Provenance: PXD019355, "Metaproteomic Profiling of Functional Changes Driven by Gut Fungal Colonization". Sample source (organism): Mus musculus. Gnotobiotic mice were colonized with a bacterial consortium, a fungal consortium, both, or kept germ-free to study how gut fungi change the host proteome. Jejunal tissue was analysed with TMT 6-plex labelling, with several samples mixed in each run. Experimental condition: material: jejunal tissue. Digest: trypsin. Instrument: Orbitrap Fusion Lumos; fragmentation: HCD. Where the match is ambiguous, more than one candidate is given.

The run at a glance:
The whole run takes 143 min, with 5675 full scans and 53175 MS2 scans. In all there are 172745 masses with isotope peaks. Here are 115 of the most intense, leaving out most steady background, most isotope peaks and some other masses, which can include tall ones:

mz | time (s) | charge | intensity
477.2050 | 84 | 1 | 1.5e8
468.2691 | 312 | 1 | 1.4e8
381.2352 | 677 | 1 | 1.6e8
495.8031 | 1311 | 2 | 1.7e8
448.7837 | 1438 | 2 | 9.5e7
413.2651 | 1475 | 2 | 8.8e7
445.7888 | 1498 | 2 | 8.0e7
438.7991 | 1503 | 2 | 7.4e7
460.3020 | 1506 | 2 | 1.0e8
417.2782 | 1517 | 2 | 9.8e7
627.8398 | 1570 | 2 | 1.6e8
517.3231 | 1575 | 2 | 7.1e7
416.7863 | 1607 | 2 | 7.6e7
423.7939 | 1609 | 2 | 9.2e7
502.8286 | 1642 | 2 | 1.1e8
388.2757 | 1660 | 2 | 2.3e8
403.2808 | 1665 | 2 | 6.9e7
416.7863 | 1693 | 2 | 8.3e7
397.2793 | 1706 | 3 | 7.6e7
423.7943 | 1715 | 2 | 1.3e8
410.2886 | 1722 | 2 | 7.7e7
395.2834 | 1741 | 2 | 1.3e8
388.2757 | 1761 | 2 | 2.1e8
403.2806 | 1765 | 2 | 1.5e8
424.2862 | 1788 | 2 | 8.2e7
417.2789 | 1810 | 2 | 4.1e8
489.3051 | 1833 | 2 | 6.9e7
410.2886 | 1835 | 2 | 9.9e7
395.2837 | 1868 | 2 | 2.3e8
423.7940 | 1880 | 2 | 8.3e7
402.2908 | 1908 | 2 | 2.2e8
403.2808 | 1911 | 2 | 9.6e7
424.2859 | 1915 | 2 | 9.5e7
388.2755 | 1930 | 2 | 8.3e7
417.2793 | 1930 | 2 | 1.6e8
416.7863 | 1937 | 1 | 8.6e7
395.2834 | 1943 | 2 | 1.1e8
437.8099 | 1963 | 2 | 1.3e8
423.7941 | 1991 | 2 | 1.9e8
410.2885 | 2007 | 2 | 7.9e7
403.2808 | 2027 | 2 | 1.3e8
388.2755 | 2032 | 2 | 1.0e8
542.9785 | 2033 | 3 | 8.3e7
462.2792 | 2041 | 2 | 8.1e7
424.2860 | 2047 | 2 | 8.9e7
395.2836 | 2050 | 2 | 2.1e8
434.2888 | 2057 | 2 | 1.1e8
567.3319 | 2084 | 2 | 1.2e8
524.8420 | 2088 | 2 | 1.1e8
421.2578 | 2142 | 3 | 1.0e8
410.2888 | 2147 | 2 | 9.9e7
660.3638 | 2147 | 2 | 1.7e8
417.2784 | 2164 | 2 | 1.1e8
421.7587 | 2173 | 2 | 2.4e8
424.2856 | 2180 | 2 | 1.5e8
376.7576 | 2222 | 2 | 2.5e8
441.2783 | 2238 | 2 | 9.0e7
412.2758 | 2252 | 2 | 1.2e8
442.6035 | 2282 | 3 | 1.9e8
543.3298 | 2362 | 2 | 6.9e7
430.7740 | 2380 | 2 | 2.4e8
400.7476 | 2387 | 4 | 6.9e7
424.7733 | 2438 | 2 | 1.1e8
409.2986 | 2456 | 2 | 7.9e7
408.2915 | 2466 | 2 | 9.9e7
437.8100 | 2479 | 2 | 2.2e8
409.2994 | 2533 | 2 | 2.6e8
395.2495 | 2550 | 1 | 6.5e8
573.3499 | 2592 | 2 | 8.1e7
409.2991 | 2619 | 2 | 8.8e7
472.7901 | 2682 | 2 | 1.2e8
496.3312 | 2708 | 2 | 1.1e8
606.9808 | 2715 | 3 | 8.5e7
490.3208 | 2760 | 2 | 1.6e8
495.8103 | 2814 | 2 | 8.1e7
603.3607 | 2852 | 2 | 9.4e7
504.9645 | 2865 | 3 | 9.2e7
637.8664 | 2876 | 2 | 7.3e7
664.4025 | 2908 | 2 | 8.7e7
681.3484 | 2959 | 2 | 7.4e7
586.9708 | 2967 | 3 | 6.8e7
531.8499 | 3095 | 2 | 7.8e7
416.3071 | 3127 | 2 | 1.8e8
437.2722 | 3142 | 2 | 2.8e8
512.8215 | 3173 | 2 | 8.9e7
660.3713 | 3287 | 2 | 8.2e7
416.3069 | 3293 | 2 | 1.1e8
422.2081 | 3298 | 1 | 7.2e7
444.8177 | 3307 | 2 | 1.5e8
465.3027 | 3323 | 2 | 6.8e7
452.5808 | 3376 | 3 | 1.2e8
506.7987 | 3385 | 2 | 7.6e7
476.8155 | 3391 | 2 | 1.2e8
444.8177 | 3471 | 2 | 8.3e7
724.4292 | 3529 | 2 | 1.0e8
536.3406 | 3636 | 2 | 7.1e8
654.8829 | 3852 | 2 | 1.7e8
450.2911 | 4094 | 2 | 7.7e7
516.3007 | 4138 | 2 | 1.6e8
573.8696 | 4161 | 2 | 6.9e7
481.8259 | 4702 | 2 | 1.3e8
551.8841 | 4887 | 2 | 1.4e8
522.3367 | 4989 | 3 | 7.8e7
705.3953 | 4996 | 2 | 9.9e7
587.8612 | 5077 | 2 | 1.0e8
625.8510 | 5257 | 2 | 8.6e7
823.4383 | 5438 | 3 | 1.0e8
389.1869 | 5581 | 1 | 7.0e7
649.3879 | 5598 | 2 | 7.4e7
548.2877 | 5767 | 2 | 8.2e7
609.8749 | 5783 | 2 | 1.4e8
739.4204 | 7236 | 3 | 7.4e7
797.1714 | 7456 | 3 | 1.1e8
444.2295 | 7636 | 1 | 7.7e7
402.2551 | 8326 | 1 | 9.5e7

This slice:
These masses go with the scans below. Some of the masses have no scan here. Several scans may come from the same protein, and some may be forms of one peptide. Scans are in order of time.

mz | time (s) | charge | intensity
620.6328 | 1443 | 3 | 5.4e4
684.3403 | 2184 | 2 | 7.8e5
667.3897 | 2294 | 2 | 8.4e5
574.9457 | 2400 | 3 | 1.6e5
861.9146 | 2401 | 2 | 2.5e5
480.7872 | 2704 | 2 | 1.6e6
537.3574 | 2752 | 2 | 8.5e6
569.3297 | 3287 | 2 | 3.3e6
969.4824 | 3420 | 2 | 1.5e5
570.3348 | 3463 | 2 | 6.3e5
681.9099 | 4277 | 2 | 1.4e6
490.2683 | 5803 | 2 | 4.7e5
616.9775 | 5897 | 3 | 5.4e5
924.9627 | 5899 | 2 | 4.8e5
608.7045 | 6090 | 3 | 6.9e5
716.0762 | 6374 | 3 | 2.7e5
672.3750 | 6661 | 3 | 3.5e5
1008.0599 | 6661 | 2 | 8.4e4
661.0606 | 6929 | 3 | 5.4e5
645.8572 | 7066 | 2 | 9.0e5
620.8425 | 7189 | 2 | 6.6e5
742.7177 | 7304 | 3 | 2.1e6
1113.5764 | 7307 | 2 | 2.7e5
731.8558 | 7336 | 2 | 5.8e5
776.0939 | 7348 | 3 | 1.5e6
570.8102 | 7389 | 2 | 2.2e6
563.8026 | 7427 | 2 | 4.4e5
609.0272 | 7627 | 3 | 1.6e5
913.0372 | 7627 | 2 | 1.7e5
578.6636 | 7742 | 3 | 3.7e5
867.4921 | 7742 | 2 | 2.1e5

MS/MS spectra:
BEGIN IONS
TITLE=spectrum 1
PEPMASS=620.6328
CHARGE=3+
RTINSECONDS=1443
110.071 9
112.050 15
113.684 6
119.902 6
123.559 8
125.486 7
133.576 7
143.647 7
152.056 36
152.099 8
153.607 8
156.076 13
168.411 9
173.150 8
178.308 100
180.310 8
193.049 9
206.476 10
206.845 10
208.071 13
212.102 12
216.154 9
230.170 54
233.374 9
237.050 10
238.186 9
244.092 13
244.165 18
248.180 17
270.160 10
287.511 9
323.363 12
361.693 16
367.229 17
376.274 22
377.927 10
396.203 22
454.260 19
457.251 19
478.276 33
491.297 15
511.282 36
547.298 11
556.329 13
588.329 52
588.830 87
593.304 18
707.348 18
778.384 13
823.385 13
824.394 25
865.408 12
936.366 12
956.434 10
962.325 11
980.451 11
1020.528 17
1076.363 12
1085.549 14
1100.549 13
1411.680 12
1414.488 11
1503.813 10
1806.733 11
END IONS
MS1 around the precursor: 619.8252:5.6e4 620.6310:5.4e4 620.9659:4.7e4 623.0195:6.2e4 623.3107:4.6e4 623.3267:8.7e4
Call: (tmt)-HSGPNSADSANDGFVR
Probability: 0.99
Competing matches: none
Matched peaks:
110.07	imm. H
230.17	intact tag
361.69	b5^2
367.23	b1
396.20	b6-H2O^2
454.26	b2
478.28	y4
511.28	b3
593.30	y5
707.35	y6
778.38	y7
865.41	y8
980.45	y9

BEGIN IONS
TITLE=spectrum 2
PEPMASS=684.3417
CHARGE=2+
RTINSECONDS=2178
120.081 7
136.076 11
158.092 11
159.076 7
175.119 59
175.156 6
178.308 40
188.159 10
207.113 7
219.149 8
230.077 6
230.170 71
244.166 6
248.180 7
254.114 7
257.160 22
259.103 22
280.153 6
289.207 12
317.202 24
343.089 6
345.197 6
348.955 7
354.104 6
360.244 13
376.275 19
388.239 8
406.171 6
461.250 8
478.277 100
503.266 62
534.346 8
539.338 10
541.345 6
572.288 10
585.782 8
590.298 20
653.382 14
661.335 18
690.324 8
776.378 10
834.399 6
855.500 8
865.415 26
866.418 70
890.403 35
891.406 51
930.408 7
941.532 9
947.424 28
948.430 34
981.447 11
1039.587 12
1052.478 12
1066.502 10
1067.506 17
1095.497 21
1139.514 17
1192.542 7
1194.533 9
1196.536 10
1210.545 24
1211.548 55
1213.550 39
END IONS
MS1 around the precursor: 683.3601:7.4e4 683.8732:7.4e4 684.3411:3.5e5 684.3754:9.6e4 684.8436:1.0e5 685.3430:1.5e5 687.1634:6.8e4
Call: (tmt)-SADSANDGFVR
Probability: 0.99
Competing matches: none
Matched peaks:
120.08	imm. F
158.09	y1-NH3
175.12	y1
230.17	intact tag
257.16	y2-NH3
289.21	a1
317.20	b1
360.24	a2
388.24	b2
461.25	y4-NH3
478.28	y4
503.27	b3
572.29	b4-H2O
590.30	b4
661.34	b5
690.32	y6-NH3
865.42	y8
890.40	b7
930.41	b8-NH3
947.42	b8

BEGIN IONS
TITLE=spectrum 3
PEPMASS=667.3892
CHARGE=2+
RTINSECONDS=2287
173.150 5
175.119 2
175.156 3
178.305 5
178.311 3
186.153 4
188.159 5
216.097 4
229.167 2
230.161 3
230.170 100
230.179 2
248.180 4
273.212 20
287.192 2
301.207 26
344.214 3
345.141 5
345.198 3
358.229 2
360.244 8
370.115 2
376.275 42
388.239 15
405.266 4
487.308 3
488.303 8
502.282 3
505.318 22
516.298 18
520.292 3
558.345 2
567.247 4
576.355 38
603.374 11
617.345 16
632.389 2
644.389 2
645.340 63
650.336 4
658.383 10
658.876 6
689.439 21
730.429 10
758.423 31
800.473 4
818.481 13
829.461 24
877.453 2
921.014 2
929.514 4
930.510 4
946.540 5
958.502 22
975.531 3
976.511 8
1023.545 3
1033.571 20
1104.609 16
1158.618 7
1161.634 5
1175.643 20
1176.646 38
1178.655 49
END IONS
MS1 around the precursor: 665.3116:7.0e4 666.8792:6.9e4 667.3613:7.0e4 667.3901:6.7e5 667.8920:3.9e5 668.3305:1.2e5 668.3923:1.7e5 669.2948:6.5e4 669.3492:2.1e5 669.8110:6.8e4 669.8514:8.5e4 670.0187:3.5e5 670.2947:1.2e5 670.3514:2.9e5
Call: (tmt)-ASQELAEK(tmt)
Probability: 0.75
Competing matches: (tmt)-ASQEIAEK(tmt) 0.20
Matched peaks (first sequence):
216.10	SQ internal
230.17	intact tag
273.21	a1
301.21	b1
345.14	SQE internal
360.24	a2
376.28	y1
388.24	b2
487.31	y2-H2O
488.30	a3
505.32	y2
516.30	b3
558.35	y3-H2O
576.36	y3
617.35	a4
645.34	b4
658.38	p-H2O^2
658.88	p-NH3^2
689.44	y4
730.43	a5
758.42	b5
800.47	y5-H2O
818.48	y5
829.46	b6
929.51	y6-NH3
930.51	a7
946.54	y6
958.50	b7
1033.57	y7

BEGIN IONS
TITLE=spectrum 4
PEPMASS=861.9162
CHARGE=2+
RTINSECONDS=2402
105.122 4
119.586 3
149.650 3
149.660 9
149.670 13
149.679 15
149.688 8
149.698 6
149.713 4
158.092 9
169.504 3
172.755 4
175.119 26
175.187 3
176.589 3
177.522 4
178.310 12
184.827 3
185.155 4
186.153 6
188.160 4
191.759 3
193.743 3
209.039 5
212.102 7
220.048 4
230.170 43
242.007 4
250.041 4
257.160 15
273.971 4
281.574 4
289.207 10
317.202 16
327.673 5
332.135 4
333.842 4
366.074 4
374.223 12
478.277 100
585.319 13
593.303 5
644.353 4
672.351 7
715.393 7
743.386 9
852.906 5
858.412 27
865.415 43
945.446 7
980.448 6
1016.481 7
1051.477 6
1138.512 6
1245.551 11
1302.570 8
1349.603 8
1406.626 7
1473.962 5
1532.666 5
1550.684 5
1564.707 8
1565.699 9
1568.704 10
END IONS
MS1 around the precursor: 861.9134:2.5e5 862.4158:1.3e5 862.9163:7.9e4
Against scan 1, the neutral mass is about 137.06 Da lighter. Shared peaks include that scan's y4, y5, y8 and y9. Moved by the same mass: scan 1's b2 to 317.20 (b1 here), b3 to 374.22 (b2 here).
Call: (tmt)-SGPNSADSANDGFVR
Probability: 0.99
Competing matches: none
Matched peaks:
158.09	y1-NH3
175.12	y1
212.10	PN internal
230.17	intact tag
257.16	y2-NH3
289.21	a1
317.20	b1
374.22	b2
478.28	y4
585.32	b4
593.30	y5
644.35	a5
672.35	b5
715.39	a6
743.39	b6
852.91	p-H2O^2
858.41	b7
865.42	y8
945.45	b8
980.45	y9
1016.48	b9
1051.48	y10
1138.51	y11
1245.55	b11
1302.57	b12
1349.60	y13
1406.63	y14

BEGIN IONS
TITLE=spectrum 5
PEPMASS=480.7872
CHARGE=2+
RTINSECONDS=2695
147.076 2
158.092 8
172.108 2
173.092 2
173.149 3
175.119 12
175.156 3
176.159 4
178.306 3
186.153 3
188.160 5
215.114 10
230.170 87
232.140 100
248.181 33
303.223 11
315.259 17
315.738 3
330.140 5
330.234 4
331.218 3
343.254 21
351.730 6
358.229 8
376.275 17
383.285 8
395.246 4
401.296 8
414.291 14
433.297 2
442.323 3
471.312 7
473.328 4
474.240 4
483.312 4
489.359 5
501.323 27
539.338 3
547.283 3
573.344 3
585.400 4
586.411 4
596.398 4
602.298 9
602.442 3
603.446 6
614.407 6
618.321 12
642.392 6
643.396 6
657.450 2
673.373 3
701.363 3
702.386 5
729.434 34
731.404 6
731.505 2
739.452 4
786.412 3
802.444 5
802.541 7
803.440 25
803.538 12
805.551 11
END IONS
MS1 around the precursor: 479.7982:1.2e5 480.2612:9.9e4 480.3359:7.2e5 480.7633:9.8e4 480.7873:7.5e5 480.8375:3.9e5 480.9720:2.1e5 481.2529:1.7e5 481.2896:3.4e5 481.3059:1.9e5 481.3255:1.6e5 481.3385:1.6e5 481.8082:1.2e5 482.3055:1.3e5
Call: (tmt)-IASIDGR
Probability: 0.99
Competing matches: none
Matched peaks:
158.09	y1-NH3
175.12	y1
215.11	y2-NH3
230.17	intact tag
232.14	y2
315.26	a1
330.14	y3-NH3
343.25	b1
414.29	b2
473.33	a3
483.31	b3-H2O
501.32	b3
547.28	y5
586.41	a4
596.40	b4-H2O
614.41	b4
618.32	y6
729.43	b5

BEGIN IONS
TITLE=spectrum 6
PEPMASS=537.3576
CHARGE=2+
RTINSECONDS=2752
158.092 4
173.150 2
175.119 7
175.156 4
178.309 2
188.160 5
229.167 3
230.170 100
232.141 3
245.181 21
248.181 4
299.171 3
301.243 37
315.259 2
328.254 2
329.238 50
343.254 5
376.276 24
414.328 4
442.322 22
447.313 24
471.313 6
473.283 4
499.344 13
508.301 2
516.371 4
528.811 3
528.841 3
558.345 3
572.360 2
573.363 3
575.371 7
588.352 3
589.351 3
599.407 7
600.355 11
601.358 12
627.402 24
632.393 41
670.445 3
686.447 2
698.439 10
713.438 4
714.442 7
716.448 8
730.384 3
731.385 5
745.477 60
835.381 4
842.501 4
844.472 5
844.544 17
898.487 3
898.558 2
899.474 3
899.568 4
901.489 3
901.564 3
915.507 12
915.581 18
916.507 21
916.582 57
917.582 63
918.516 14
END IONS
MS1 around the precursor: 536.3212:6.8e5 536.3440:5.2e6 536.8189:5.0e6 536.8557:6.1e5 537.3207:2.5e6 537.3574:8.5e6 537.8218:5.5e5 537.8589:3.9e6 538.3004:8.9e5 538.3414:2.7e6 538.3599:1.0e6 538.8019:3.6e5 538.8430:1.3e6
Call: (tmt)-LVGAGAK(tmt)
Probability: 0.90
Competing matches: none
Matched peaks:
230.17	intact tag
315.26	a1
343.25	b1
376.28	y1
414.33	a2
442.32	b2
447.31	y2
499.34	b3
528.84	p-NH3^2
558.35	y4-NH3
575.37	y4
599.41	a5
627.40	b5
632.39	y5
670.45	a6
698.44	b6

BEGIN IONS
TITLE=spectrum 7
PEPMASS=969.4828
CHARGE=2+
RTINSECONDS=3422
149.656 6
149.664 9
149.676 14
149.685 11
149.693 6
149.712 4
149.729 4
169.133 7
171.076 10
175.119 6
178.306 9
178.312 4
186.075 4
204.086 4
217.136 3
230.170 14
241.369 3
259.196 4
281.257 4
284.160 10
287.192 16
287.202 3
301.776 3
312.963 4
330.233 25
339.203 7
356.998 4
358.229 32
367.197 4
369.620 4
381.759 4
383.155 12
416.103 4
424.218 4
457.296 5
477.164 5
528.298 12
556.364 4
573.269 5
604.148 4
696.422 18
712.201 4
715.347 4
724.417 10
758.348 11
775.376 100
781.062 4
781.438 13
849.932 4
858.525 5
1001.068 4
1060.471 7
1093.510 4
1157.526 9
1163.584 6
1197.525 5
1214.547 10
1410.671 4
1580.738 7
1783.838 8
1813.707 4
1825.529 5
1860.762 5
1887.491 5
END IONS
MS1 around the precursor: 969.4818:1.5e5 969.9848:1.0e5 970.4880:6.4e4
Call: (tmt)-GAP(ox)GPVGPP(ox)GDP(ox)GLMGER
Probability: 0.35
Competing matches: (tmt)-GAP(ox)GPVGPP(ox)GDPGLM(ox)GER 0.05; another sequence or form 0.60
Matched peaks (first sequence):
171.08	P(ox)G internal
175.12	y1
230.17	intact tag
259.20	a1
284.16	P(ox)GL internal
287.19	b1
330.23	a2
358.23	b2
367.20	P(ox)GPV internal
383.16	PP(ox)GD internal
424.22	P(ox)GPVG internal
528.30	b4
696.42	a6
724.42	b6
758.35	y7-NH3
775.38	y7
781.44	b7
1060.47	y10
1157.53	y11
1163.58	b11
1197.53	y12-NH3
1214.55	y12
1410.67	y14
1580.74	y16

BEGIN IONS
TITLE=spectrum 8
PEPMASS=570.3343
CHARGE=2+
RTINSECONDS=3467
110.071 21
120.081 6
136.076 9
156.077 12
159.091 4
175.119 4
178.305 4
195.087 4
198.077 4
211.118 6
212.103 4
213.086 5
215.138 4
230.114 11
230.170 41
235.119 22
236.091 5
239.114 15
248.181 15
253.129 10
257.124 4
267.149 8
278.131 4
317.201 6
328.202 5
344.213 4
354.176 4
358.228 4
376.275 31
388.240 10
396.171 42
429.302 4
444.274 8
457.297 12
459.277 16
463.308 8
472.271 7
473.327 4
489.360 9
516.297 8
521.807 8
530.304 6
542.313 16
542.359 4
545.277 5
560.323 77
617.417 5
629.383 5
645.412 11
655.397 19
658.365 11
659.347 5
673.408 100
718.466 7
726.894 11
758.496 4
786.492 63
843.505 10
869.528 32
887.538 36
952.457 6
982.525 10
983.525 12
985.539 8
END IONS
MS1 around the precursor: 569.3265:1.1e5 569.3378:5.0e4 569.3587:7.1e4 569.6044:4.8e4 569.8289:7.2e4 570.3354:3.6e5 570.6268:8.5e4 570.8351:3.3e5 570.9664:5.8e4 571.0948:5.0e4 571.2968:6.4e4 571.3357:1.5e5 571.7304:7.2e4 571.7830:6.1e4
Call: (tmt)-SAATLITHP
Probability: 0.99
Competing matches: none
Matched peaks:
110.07	imm. H
211.12	TH-CO internal
215.14	TL internal
230.17	intact tag
235.12	y2-H2O
239.11	TH internal
253.13	y2
317.20	b1
354.18	y3
388.24	b2
459.28	b3
542.31	b4-H2O
560.32	b4
645.41	a5
655.40	b5-H2O
673.41	b5
758.50	a6
786.49	b6
869.53	b7-H2O
887.54	b7

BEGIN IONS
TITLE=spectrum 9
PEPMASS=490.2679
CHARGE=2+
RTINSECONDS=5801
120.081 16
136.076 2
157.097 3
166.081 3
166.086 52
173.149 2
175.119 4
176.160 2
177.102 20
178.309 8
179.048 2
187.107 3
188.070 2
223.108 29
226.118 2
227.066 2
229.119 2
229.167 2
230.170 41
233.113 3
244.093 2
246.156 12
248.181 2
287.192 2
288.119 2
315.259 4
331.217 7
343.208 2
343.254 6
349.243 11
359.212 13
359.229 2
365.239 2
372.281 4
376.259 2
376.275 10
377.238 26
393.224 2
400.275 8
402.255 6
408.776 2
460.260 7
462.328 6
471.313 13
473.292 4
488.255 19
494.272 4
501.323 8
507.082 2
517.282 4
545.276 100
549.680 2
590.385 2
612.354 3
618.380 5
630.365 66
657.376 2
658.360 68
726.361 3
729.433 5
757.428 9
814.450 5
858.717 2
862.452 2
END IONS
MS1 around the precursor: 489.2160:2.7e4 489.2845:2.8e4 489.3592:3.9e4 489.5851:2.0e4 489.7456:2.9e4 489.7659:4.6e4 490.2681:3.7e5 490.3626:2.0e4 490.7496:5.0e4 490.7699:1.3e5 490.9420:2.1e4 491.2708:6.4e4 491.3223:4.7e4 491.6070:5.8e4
Call: (tmt)-EEGIVGF
Probability: 0.95
Competing matches: none
Matched peaks:
120.08	imm. F
157.10	VG internal
166.09	y1
223.11	y2
230.17	intact tag
331.22	a1
359.21	b1
460.26	a2
488.26	b2
517.28	a3
545.28	b3
630.37	a4
658.36	b4
729.43	a5
757.43	b5
814.45	b6

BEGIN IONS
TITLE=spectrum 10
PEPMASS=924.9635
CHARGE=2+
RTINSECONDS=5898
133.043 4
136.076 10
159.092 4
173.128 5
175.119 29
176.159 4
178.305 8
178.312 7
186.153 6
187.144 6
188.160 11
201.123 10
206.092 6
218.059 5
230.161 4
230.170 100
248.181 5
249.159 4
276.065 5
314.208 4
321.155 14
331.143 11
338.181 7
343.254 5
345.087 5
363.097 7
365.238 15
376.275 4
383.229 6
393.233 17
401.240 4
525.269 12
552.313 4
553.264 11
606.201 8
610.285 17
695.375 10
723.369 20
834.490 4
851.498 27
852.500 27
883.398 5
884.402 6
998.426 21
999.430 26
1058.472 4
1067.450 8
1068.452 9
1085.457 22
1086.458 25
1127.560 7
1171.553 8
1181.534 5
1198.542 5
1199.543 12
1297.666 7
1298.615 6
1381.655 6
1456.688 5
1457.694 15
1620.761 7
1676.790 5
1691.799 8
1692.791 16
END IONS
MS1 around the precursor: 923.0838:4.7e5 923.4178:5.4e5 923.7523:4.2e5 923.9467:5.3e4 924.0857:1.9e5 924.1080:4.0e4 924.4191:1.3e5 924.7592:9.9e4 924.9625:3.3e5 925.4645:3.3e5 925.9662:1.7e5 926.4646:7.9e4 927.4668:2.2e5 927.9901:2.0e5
Call: (tmt)-YC(cam)GLC(cam)DSIVTIYR
Probability: 0.99
Competing matches: none
Matched peaks:
133.04	imm. C(cam)
136.08	imm. Y
175.12	y1
230.17	intact tag
314.21	IVT internal
321.16	y2-NH3
331.14	C(cam)GL internal
338.18	y2
345.09	C(cam)DS-H2O internal
363.10	C(cam)DS internal
365.24	a1
393.23	b1
401.24	SIVT internal
525.27	a2
552.31	y4
553.26	b2
610.29	b3
695.38	a4
723.37	b4
851.50	y7
852.50	y7 M+1
883.40	b5
998.43	b6
999.43	b6 M+1
1067.45	b7-H2O
1068.45	b7-H2O M+1
1085.46	b7
1086.46	b7 M+1
1198.54	b8
1456.69	y12

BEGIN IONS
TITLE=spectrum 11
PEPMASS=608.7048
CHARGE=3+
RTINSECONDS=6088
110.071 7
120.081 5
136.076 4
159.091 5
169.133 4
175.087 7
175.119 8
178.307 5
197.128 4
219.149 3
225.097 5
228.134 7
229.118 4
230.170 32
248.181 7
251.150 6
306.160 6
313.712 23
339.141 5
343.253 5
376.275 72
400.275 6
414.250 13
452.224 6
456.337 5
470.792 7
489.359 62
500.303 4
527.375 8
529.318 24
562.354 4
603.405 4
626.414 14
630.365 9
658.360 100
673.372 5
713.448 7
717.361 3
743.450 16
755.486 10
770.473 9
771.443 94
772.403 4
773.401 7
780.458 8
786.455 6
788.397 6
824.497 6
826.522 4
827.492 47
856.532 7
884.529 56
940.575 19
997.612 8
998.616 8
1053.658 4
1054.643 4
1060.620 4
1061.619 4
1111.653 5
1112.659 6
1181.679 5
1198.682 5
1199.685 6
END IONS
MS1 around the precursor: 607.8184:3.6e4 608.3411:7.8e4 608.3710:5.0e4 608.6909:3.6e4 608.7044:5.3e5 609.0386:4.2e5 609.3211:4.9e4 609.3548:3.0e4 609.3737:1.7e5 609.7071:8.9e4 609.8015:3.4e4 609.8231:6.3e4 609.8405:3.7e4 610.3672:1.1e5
Call: (tmt)-GLEELLIGGSHLK(tmt)
Probability: 0.99
Competing matches: none
Matched peaks:
110.07	imm. H
225.10	SH internal
228.13	IGG internal
230.17	intact tag
251.15	HL internal
313.71	y3^2
339.14	GGSH internal
376.28	y1
400.28	b2
414.25	y6^2
470.79	y7^2
489.36	y2
529.32	b3
626.41	y3
630.37	a4
658.36	b4
713.45	y4
743.45	a5
770.47	y5
771.44	b5
827.49	y6
856.53	a6
884.53	b6
940.58	y7
997.61	b7
998.62	b7 M+1
1053.66	y8
1111.65	b9
1112.66	b9 M+1
1198.68	b10
1199.69	b10 M+1

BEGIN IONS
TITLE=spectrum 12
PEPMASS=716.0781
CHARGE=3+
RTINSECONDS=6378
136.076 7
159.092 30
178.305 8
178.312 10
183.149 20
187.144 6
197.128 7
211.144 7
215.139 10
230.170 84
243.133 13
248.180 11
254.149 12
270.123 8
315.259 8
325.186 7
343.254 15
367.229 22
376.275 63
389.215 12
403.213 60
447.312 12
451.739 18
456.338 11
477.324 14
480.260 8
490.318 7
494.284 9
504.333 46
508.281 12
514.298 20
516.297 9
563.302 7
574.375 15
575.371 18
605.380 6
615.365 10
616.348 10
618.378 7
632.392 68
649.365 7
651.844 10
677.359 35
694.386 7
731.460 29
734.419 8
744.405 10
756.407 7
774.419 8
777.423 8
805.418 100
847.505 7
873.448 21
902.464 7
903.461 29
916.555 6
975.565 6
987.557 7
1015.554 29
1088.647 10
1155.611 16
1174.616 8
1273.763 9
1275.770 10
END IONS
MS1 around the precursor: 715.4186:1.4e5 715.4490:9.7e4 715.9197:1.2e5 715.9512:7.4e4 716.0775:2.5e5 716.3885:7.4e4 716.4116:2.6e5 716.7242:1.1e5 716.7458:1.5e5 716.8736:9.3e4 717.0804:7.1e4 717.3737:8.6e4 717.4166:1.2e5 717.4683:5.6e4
Against scan 6, the neutral mass is about 1072.51 Da heavier. Shared peaks include that scan's y1, y2, y4 and y5.
Call: (tmt)-HFYQPIWTLVGAGAK(tmt)
Probability: 0.99
Competing matches: none
Matched peaks:
136.08	imm. Y
159.09	imm. W
183.15	PI-CO internal
187.14	TL-CO internal
197.13	TL-H2O internal
211.14	PI internal
215.14	TL internal
230.17	intact tag
367.23	b1
376.28	y1
403.21	b4^2
447.31	y2
451.74	b5^2
504.33	y3
508.28	b6^2
514.30	b2
575.37	y4
615.37	y5-NH3
632.39	y5
649.37	a3
651.84	b8^2
677.36	b3
731.46	y6
777.42	b11-H2O^2
805.42	b4
902.46	b5
987.56	a6
1015.55	b6

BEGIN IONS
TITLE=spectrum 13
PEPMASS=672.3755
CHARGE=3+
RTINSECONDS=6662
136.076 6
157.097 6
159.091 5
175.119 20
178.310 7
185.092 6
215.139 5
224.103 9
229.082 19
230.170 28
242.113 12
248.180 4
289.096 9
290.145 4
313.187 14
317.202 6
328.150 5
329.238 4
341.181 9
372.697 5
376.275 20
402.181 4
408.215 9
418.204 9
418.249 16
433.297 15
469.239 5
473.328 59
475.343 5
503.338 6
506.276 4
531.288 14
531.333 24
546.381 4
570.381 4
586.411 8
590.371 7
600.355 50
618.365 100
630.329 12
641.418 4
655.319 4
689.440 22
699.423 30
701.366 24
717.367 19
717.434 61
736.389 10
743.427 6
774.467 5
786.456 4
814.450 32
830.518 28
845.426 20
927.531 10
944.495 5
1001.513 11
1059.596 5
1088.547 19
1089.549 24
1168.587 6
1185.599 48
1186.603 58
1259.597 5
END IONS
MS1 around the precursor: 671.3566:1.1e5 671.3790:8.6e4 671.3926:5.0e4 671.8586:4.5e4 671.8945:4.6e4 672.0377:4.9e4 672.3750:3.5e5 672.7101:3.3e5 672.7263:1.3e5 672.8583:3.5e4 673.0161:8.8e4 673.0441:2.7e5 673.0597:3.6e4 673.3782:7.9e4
Call: (tmt)-STLSVIPSGVQWIQDR
Probability: 0.99
Competing matches: none
Matched peaks:
157.10	GV internal
159.09	imm. W
175.12	y1
185.09	PS internal
215.14	TL internal
224.10	PSG-H2O internal
230.17	intact tag
242.11	PSG internal
290.15	y2
317.20	b1
341.18	PSGV internal
418.20	y3
418.25	b2
469.24	PSGVQ internal
503.34	a3
531.29	y4
531.33	b3
590.37	a4
600.36	b4-H2O
618.37	b4
655.32	PSGVQW internal
689.44	a5
699.42	b5-H2O
717.37	y5
717.43	b5
830.52	b6
845.43	y6
944.50	y7
1001.51	y8
1088.55	y9
1089.55	y9 M+1
1185.60	y10
1186.60	y10 M+1

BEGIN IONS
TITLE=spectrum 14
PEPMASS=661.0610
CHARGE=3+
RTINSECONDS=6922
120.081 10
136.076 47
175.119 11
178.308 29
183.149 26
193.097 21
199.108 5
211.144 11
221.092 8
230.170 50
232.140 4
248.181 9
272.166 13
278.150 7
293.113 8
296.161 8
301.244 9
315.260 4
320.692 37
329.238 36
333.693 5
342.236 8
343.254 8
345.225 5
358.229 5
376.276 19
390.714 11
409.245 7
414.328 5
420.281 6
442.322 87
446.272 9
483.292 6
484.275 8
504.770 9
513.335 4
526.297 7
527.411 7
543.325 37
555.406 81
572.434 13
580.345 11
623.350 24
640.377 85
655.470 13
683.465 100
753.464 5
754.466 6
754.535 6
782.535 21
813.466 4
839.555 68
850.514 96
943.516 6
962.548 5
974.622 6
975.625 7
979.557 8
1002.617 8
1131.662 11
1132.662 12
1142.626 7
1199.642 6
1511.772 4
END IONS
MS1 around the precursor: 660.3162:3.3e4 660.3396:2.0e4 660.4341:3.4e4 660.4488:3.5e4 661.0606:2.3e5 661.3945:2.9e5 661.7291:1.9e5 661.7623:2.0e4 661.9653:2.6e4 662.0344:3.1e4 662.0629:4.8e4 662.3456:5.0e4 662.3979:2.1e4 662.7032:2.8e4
Call: (tmt)-VLIQVGYEPLPPTIGR
Probability: 0.99
Competing matches: none
Matched peaks:
136.08	imm. Y
175.12	y1
183.15	PL-CO internal
193.10	GY-CO internal
199.11	PT internal
211.14	PL internal
221.09	GY internal
230.17	intact tag
232.14	y2
272.17	y5^2
278.15	PPT-H2O internal
293.11	YE internal
296.16	PPT internal
301.24	a1
320.69	y6^2
329.24	b1
345.23	y3
409.25	LPPT internal
414.33	a2
442.32	b2
446.27	y4
526.30	y5-NH3
527.41	a3
543.33	y5
555.41	b3
623.35	y6-NH3
640.38	y6
655.47	a4
683.47	b4
753.46	y7
754.54	a5
782.54	b5
839.56	b6
850.51	y8
974.62	a7
975.63	a7 M+1
979.56	y9
1002.62	b7
1131.66	b8
1132.66	b8 M+1
1142.63	y10
1199.64	y11

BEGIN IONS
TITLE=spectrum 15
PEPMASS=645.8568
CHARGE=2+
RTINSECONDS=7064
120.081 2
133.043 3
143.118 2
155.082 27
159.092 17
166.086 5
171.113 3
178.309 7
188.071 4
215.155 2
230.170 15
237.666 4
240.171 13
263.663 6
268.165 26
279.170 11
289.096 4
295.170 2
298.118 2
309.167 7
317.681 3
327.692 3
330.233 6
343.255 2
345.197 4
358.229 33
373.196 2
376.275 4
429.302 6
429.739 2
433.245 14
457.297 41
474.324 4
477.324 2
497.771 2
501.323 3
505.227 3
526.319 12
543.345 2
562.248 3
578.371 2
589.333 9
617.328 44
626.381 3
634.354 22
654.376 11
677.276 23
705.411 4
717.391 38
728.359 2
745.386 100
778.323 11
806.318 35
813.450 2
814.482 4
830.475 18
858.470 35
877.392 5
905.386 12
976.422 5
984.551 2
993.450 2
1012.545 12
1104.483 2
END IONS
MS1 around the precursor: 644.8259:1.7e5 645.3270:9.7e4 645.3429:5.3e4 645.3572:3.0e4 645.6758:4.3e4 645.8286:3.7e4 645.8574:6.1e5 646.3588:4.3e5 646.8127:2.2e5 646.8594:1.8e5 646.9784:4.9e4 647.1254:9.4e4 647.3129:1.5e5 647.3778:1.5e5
Call: (tmt)-QVC(cam)QLPGLF
Probability: 0.99
Competing matches: none
Matched peaks:
120.08	imm. F
133.04	imm. C(cam)
143.12	GL-CO internal
155.08	PG internal
166.09	y1
171.11	GL internal
230.17	intact tag
268.17	LPG internal
279.17	y2
289.10	C(cam)Q internal
330.23	a1
358.23	b1
429.30	a2
433.25	y4
457.30	b2
589.33	a3
617.33	b3
717.39	a4
728.36	b4-NH3
745.39	b4
830.48	a5
858.47	b5
984.55	a7
1012.55	b7

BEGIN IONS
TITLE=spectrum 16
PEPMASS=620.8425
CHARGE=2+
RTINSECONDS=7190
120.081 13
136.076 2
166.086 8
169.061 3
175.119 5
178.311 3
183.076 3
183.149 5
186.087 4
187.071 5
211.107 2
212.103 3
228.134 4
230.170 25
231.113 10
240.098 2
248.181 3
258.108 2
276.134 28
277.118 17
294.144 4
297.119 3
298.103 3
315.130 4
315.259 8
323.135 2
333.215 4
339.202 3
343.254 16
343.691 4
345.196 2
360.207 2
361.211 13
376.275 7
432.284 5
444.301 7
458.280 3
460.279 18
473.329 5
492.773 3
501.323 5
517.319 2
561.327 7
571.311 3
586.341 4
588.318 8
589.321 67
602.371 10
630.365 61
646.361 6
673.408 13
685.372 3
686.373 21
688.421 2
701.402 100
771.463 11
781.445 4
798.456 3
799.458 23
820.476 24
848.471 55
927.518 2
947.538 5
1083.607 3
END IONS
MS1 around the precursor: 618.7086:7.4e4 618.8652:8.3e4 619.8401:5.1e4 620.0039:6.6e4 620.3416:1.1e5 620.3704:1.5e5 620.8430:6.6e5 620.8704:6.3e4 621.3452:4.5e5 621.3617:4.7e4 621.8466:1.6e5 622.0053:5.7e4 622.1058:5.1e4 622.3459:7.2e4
Call: (tmt)-ITGEAFVQF
Probability: 0.99
Competing matches: none
Matched peaks:
120.08	imm. F
166.09	y1
169.06	GE-H2O internal
187.07	GE internal
228.13	VQ internal
230.17	intact tag
240.10	GEA-H2O internal
258.11	GEA internal
276.13	y2-H2O
277.12	y2-NH3
294.14	y2
315.26	a1
343.25	b1
444.30	b2
473.33	a3
501.32	b3
602.37	a4
630.37	b4
673.41	a5
701.40	b5
820.48	a6
848.47	b6
947.54	b7

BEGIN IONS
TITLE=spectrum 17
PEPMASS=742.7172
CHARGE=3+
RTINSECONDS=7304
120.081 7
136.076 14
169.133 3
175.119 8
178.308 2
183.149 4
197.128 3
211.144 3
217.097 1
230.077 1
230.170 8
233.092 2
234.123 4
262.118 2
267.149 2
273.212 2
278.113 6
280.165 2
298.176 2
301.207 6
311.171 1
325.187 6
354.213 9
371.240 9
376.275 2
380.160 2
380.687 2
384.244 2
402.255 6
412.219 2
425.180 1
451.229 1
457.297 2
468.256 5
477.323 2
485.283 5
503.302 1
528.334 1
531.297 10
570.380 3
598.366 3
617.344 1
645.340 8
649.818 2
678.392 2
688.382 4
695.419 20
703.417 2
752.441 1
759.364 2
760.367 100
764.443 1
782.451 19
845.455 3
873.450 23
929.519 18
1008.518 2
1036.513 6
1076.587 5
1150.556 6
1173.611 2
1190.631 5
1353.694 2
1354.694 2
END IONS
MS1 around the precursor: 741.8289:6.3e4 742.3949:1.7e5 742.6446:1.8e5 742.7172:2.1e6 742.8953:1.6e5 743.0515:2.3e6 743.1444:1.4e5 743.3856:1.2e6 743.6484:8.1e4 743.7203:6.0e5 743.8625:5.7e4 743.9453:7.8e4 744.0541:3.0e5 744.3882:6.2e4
Call: (tmt)-ATENDIYNFFSPLNPVR
Probability: 0.99
Competing matches: none
Matched peaks:
120.08	imm. F
136.08	imm. Y
169.13	PV-CO internal
175.12	y1
183.15	PL-CO internal
197.13	PV internal
211.14	PL internal
230.08	ND internal
230.17	intact tag
234.12	NF-CO internal
262.12	NF internal
273.21	a1
278.11	YN internal
280.17	SPL-H2O internal
298.18	SPL internal
301.21	b1
311.17	NPV internal
325.19	PLN internal
354.21	y3-NH3
371.24	y3
384.24	b2-H2O
402.26	b2
412.22	SPLN internal
425.18	YNF internal
468.26	y4-NH3
485.28	y4
503.30	a3
531.30	b3
598.37	y5
617.34	a4
645.34	b4
678.39	y6-NH3
695.42	y6
760.37	b5
764.44	y7-H2O
782.45	y7
845.46	a6
873.45	b6
929.52	y8
1008.52	a7
1036.51	b7
1076.59	y9
1150.56	b8
1173.61	y10-NH3
1190.63	y10
1353.69	y11
1354.69	y11 M+1

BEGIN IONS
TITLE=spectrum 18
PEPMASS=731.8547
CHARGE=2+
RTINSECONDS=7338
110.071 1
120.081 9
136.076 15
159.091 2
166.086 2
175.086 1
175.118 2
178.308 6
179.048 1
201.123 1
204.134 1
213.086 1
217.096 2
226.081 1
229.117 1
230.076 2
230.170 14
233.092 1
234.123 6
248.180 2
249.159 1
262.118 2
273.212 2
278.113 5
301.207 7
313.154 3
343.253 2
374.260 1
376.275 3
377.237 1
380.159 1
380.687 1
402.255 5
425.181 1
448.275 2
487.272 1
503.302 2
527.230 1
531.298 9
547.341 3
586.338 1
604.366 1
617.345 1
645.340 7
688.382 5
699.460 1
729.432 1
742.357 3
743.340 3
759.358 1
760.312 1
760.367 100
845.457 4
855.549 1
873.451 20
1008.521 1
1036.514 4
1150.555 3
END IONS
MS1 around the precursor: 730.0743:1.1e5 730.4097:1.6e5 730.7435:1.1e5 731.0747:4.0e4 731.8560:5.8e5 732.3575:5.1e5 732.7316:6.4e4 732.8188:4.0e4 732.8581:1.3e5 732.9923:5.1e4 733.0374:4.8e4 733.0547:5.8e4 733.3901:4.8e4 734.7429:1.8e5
Against scan 17, the neutral mass is about 763.43 Da lighter. Shared peaks include that scan's b1, b2, b3, b4, b5, b6, b7 and b8. Shifted by that mass: scan 17's y8 to 166.09 (y1 here), y9 to 313.15 (y2 here).
Call: (tmt)-ATENDIYNFF
Probability: 0.99
Competing matches: none
Matched peaks:
120.08	imm. F
136.08	imm. Y
166.09	y1
201.12	DI-CO internal
229.12	DI internal
230.08	ND internal
230.17	intact tag
234.12	NF-CO internal
262.12	NF internal
273.21	a1
278.11	YN internal
301.21	b1
313.15	y2
374.26	a2
402.26	b2
425.18	YNF internal
503.30	a3
531.30	b3
617.35	a4
645.34	b4
742.36	b5-H2O
743.34	b5-NH3
760.37	b5
845.46	a6
873.45	b6
1008.52	a7
1036.51	b7
1150.56	b8

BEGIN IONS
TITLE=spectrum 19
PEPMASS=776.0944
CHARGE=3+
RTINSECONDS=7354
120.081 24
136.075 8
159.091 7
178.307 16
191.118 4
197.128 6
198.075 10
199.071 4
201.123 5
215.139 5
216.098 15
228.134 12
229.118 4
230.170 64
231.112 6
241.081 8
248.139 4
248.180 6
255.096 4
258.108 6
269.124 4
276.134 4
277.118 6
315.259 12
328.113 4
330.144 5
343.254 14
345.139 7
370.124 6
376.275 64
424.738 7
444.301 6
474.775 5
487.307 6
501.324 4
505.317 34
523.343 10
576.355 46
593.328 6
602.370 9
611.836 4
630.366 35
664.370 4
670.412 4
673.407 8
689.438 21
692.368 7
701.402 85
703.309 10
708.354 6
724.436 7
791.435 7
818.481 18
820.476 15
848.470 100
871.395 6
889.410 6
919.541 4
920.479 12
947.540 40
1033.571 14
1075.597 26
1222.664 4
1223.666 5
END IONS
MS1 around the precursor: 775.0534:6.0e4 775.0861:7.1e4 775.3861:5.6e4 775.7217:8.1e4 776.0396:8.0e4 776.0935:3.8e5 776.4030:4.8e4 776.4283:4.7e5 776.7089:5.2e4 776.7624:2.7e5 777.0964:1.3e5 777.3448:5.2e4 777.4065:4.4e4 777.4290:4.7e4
Against scan 16, this peptide measures about 1085.59 Da heavier. The peaks in common include scan 16's b1, b2, b3, b4, b5, b6 and b7.
Call: (tmt)-ITGEAFVQFASQELAEK(tmt)
Probability: 0.99
Competing matches: none
Matched peaks:
120.08	imm. F
216.10	SQ internal
228.13	VQ internal
230.17	intact tag
248.14	QF-CO internal
258.11	QE internal
276.13	QF internal
315.26	a1
343.25	b1
345.14	SQE internal
376.28	y1
444.30	b2
487.31	y2-H2O
501.32	b3
505.32	y2
576.36	y3
602.37	a4
630.37	b4
673.41	a5
689.44	y4
701.40	b5
818.48	y5
820.48	a6
848.47	b6
919.54	a7
947.54	b7
1033.57	y7
1075.60	b8
1222.66	b9
1223.67	b9 M+1

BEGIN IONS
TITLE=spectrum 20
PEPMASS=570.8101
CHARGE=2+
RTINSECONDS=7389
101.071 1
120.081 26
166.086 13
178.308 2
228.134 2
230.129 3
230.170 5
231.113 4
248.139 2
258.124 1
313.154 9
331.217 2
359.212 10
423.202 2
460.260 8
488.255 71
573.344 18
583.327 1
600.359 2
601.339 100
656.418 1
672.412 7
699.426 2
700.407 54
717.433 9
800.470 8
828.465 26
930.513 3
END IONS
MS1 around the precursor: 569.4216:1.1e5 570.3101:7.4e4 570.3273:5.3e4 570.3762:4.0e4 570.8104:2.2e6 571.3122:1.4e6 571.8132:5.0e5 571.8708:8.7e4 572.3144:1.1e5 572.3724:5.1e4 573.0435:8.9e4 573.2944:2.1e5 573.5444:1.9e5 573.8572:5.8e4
Call: (tmt)-EEIVQFF
Probability: 0.99
Competing matches: none
Matched peaks:
101.07	imm. Q
120.08	imm. F
166.09	y1
228.13	VQ internal
230.17	intact tag
313.15	y2
331.22	a1
359.21	b1
423.20	y3-H2O
460.26	a2
488.26	b2
573.34	a3
583.33	b3-H2O
601.34	b3
672.41	a4
700.41	b4
800.47	a5
828.47	b5

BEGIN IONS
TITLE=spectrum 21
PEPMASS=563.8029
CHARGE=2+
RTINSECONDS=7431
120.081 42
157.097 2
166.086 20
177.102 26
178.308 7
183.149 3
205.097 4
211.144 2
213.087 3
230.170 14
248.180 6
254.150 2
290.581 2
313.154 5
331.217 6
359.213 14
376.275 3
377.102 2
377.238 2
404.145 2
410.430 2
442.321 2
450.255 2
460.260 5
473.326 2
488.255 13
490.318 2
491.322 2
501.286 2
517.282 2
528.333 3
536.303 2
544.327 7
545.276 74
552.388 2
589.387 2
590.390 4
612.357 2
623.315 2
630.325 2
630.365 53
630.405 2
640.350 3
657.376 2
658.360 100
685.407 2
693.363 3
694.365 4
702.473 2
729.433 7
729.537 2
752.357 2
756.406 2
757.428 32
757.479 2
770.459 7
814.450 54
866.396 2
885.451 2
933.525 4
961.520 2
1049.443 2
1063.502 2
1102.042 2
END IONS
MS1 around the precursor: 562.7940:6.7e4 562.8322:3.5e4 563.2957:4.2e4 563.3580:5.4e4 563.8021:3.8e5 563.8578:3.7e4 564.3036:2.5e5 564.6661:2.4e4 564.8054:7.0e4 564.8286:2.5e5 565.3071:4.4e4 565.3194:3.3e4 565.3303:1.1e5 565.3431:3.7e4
Relative to scan 9, the neutral mass is about 147.07 Da heavier. The peaks in common include that scan's b1, b2, b3, b4, b5, b6 and y1.
Call: (tmt)-EEGIVGFF
Probability: 0.99
Competing matches: none
Matched peaks:
120.08	imm. F
157.10	VG internal
166.09	y1
177.10	GF-CO internal
205.10	GF internal
230.17	intact tag
313.15	y2
331.22	a1
359.21	b1
460.26	a2
488.26	b2
517.28	a3
545.28	b3
630.37	a4
640.35	b4-H2O
658.36	b4
729.43	a5
757.43	b5
814.45	b6
933.53	a7
961.52	b7

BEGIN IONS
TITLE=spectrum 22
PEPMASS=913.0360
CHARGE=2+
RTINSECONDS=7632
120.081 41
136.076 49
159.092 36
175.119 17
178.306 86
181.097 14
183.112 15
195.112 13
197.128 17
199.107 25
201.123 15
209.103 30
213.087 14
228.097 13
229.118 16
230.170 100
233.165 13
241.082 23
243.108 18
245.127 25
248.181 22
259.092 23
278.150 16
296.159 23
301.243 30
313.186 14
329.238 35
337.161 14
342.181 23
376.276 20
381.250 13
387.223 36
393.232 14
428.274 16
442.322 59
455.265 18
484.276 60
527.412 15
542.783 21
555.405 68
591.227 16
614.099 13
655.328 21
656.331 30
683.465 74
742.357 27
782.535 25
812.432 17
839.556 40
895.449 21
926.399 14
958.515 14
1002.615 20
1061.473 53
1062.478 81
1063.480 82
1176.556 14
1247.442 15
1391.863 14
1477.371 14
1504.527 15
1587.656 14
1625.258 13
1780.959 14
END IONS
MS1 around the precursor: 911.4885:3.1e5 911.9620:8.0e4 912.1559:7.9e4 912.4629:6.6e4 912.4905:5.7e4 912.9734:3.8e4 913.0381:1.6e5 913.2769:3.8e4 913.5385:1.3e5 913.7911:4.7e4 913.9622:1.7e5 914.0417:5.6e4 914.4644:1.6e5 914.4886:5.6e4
Compared with scan 14, this peptide measures about 156.10 Da lighter. The peaks in common include that scan's b1, b2, b3, b4, b5, b6 and b7. Moved by the same mass: that scan's y5 to 387.22 (y4 here), y6 to 484.28 (y5 here).
Call: (tmt)-VLIQVGYEPLPPTIG
Probability: 0.99
Competing matches: none
Matched peaks:
136.08	imm. Y
230.17	intact tag
278.15	PPT-H2O internal
296.16	PPT internal
301.24	a1
329.24	b1
387.22	y4
442.32	b2
484.28	y5
527.41	a3
555.41	b3
683.47	b4
782.54	b5
839.56	b6
1002.62	b7

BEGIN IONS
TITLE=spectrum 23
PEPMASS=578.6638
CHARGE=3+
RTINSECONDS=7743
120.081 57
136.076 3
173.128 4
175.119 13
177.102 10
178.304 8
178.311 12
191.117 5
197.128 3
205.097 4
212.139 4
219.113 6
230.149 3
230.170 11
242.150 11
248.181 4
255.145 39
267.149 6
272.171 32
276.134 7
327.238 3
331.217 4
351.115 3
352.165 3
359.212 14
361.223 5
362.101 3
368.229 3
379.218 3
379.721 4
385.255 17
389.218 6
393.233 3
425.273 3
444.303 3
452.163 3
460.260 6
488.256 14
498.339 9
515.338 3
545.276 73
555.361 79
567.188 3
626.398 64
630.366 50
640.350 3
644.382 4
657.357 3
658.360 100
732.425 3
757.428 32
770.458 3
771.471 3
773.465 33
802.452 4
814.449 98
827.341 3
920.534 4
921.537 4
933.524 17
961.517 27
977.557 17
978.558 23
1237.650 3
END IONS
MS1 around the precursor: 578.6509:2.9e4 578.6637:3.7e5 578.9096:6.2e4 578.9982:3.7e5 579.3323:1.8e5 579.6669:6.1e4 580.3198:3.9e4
Against scan 21, this peptide measures about 607.38 Da heavier. Recurring here: that scan's b1, b2, b3, b4, b5, b6 and b7. Shifted by that mass: that scan's y1 to 773.47 (y7 here), y2 to 920.53 (y8 here).
Call: (tmt)-EEGIVGFFAGLIPR
Probability: 0.99
Competing matches: none
Matched peaks:
120.08	imm. F
175.12	y1
177.10	GF-CO internal
191.12	FA-CO internal
205.10	GF internal
219.11	FA internal
230.17	intact tag
242.15	AGL internal
255.15	y2-NH3
272.17	y2
276.13	FAG internal
331.22	a1
352.17	GFF internal
359.21	b1
368.23	y3-NH3
385.26	y3
389.22	FAGL internal
460.26	a2
488.26	b2
498.34	y4
545.28	b3
555.36	y5
626.40	y6
630.37	a4
640.35	b4-H2O
658.36	b4
757.43	b5
773.47	y7
814.45	b6
920.53	y8
921.54	y8 M+1
933.52	a7
961.52	b7
977.56	y9

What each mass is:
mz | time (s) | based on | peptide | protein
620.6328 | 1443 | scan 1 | (tmt)-HSGPNSADSANDGFVR | Hnrnpf
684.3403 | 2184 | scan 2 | (tmt)-SADSANDGFVR | Hnrnpf
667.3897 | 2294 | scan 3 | (tmt)-ASQELAEK(tmt) (I or L uncertain) | Hnrnpf (or a close relative)
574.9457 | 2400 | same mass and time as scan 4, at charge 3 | (tmt)-SGPNSADSANDGFVR | Hnrnpf
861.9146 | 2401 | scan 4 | (tmt)-SGPNSADSANDGFVR | Hnrnpf
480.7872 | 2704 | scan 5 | (tmt)-IASIDGR | Mtch2
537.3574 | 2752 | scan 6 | (tmt)-LVGAGAK(tmt) | Sqor
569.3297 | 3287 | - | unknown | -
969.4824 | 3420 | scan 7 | (tmt)-GAP(ox)GPVGPP(ox)GDP(ox)GLMGER (only a guess) | Col6a1, if the peptide is right
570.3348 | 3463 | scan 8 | (tmt)-SAATLITHP | Mtch2
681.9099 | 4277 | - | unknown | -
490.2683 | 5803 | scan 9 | (tmt)-EEGIVGF | Mtch2
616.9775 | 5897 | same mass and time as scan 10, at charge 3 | (tmt)-YC(cam)GLC(cam)DSIVTIYR | Mtch2
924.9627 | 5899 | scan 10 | (tmt)-YC(cam)GLC(cam)DSIVTIYR | Mtch2
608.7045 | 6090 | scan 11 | (tmt)-GLEELLIGGSHLK(tmt) | Col6a1
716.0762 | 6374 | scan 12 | (tmt)-HFYQPIWTLVGAGAK(tmt) | Sqor
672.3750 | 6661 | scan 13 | (tmt)-STLSVIPSGVQWIQDR | Sqor
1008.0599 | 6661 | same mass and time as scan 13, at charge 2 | (tmt)-STLSVIPSGVQWIQDR | Sqor
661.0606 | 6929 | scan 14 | (tmt)-VLIQVGYEPLPPTIGR | Mtch2
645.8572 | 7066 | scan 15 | (tmt)-QVC(cam)QLPGLF | Mtch2
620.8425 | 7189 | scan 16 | (tmt)-ITGEAFVQF | Hnrnpf
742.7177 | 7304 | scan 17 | (tmt)-ATENDIYNFFSPLNPVR | Hnrnpf (or a close relative)
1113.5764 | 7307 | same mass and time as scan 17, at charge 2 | (tmt)-ATENDIYNFFSPLNPVR | Hnrnpf (or a close relative)
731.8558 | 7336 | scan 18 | (tmt)-ATENDIYNFF | Hnrnpf (or a close relative)
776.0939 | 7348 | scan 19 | (tmt)-ITGEAFVQFASQELAEK(tmt) | Hnrnpf
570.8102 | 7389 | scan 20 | (tmt)-EEIVQFF | Hnrnpf (or a close relative)
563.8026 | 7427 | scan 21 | (tmt)-EEGIVGFF | Mtch2
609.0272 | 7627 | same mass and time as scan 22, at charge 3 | (tmt)-VLIQVGYEPLPPTIG | Mtch2
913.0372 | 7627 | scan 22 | (tmt)-VLIQVGYEPLPPTIG | Mtch2
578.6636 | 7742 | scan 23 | (tmt)-EEGIVGFFAGLIPR | Mtch2
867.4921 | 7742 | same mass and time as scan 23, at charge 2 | (tmt)-EEGIVGFFAGLIPR | Mtch2

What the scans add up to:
- Scans 1, 2, 3, 4, 16, 17, 18, 19 and 20: 9 peptides of Heterogeneous nuclear ribonucleoprotein F (Hnrnpf, Q9Z2X1). These scans cover residues 99-114, 125-131, 151-167 and 300-316 of its 415 residues. 4 of the peptides could also come from a close relative.
- Scans 5, 8, 9, 10, 14, 15, 21, 22 and 23: 9 peptides of Mitochondrial carrier homolog 2 (Mtch2, Q791V5). These scans cover residues 26-41, 47-55, 61-67, 132-140 and 159-185 of its 303 residues.
- Scans 6, 12 and 13: 3 peptides of Sulfide:quinone oxidoreductase, mitochondrial (Sqor, Q9R112). These scans cover residues 80-94 and 102-117 of its 450 residues.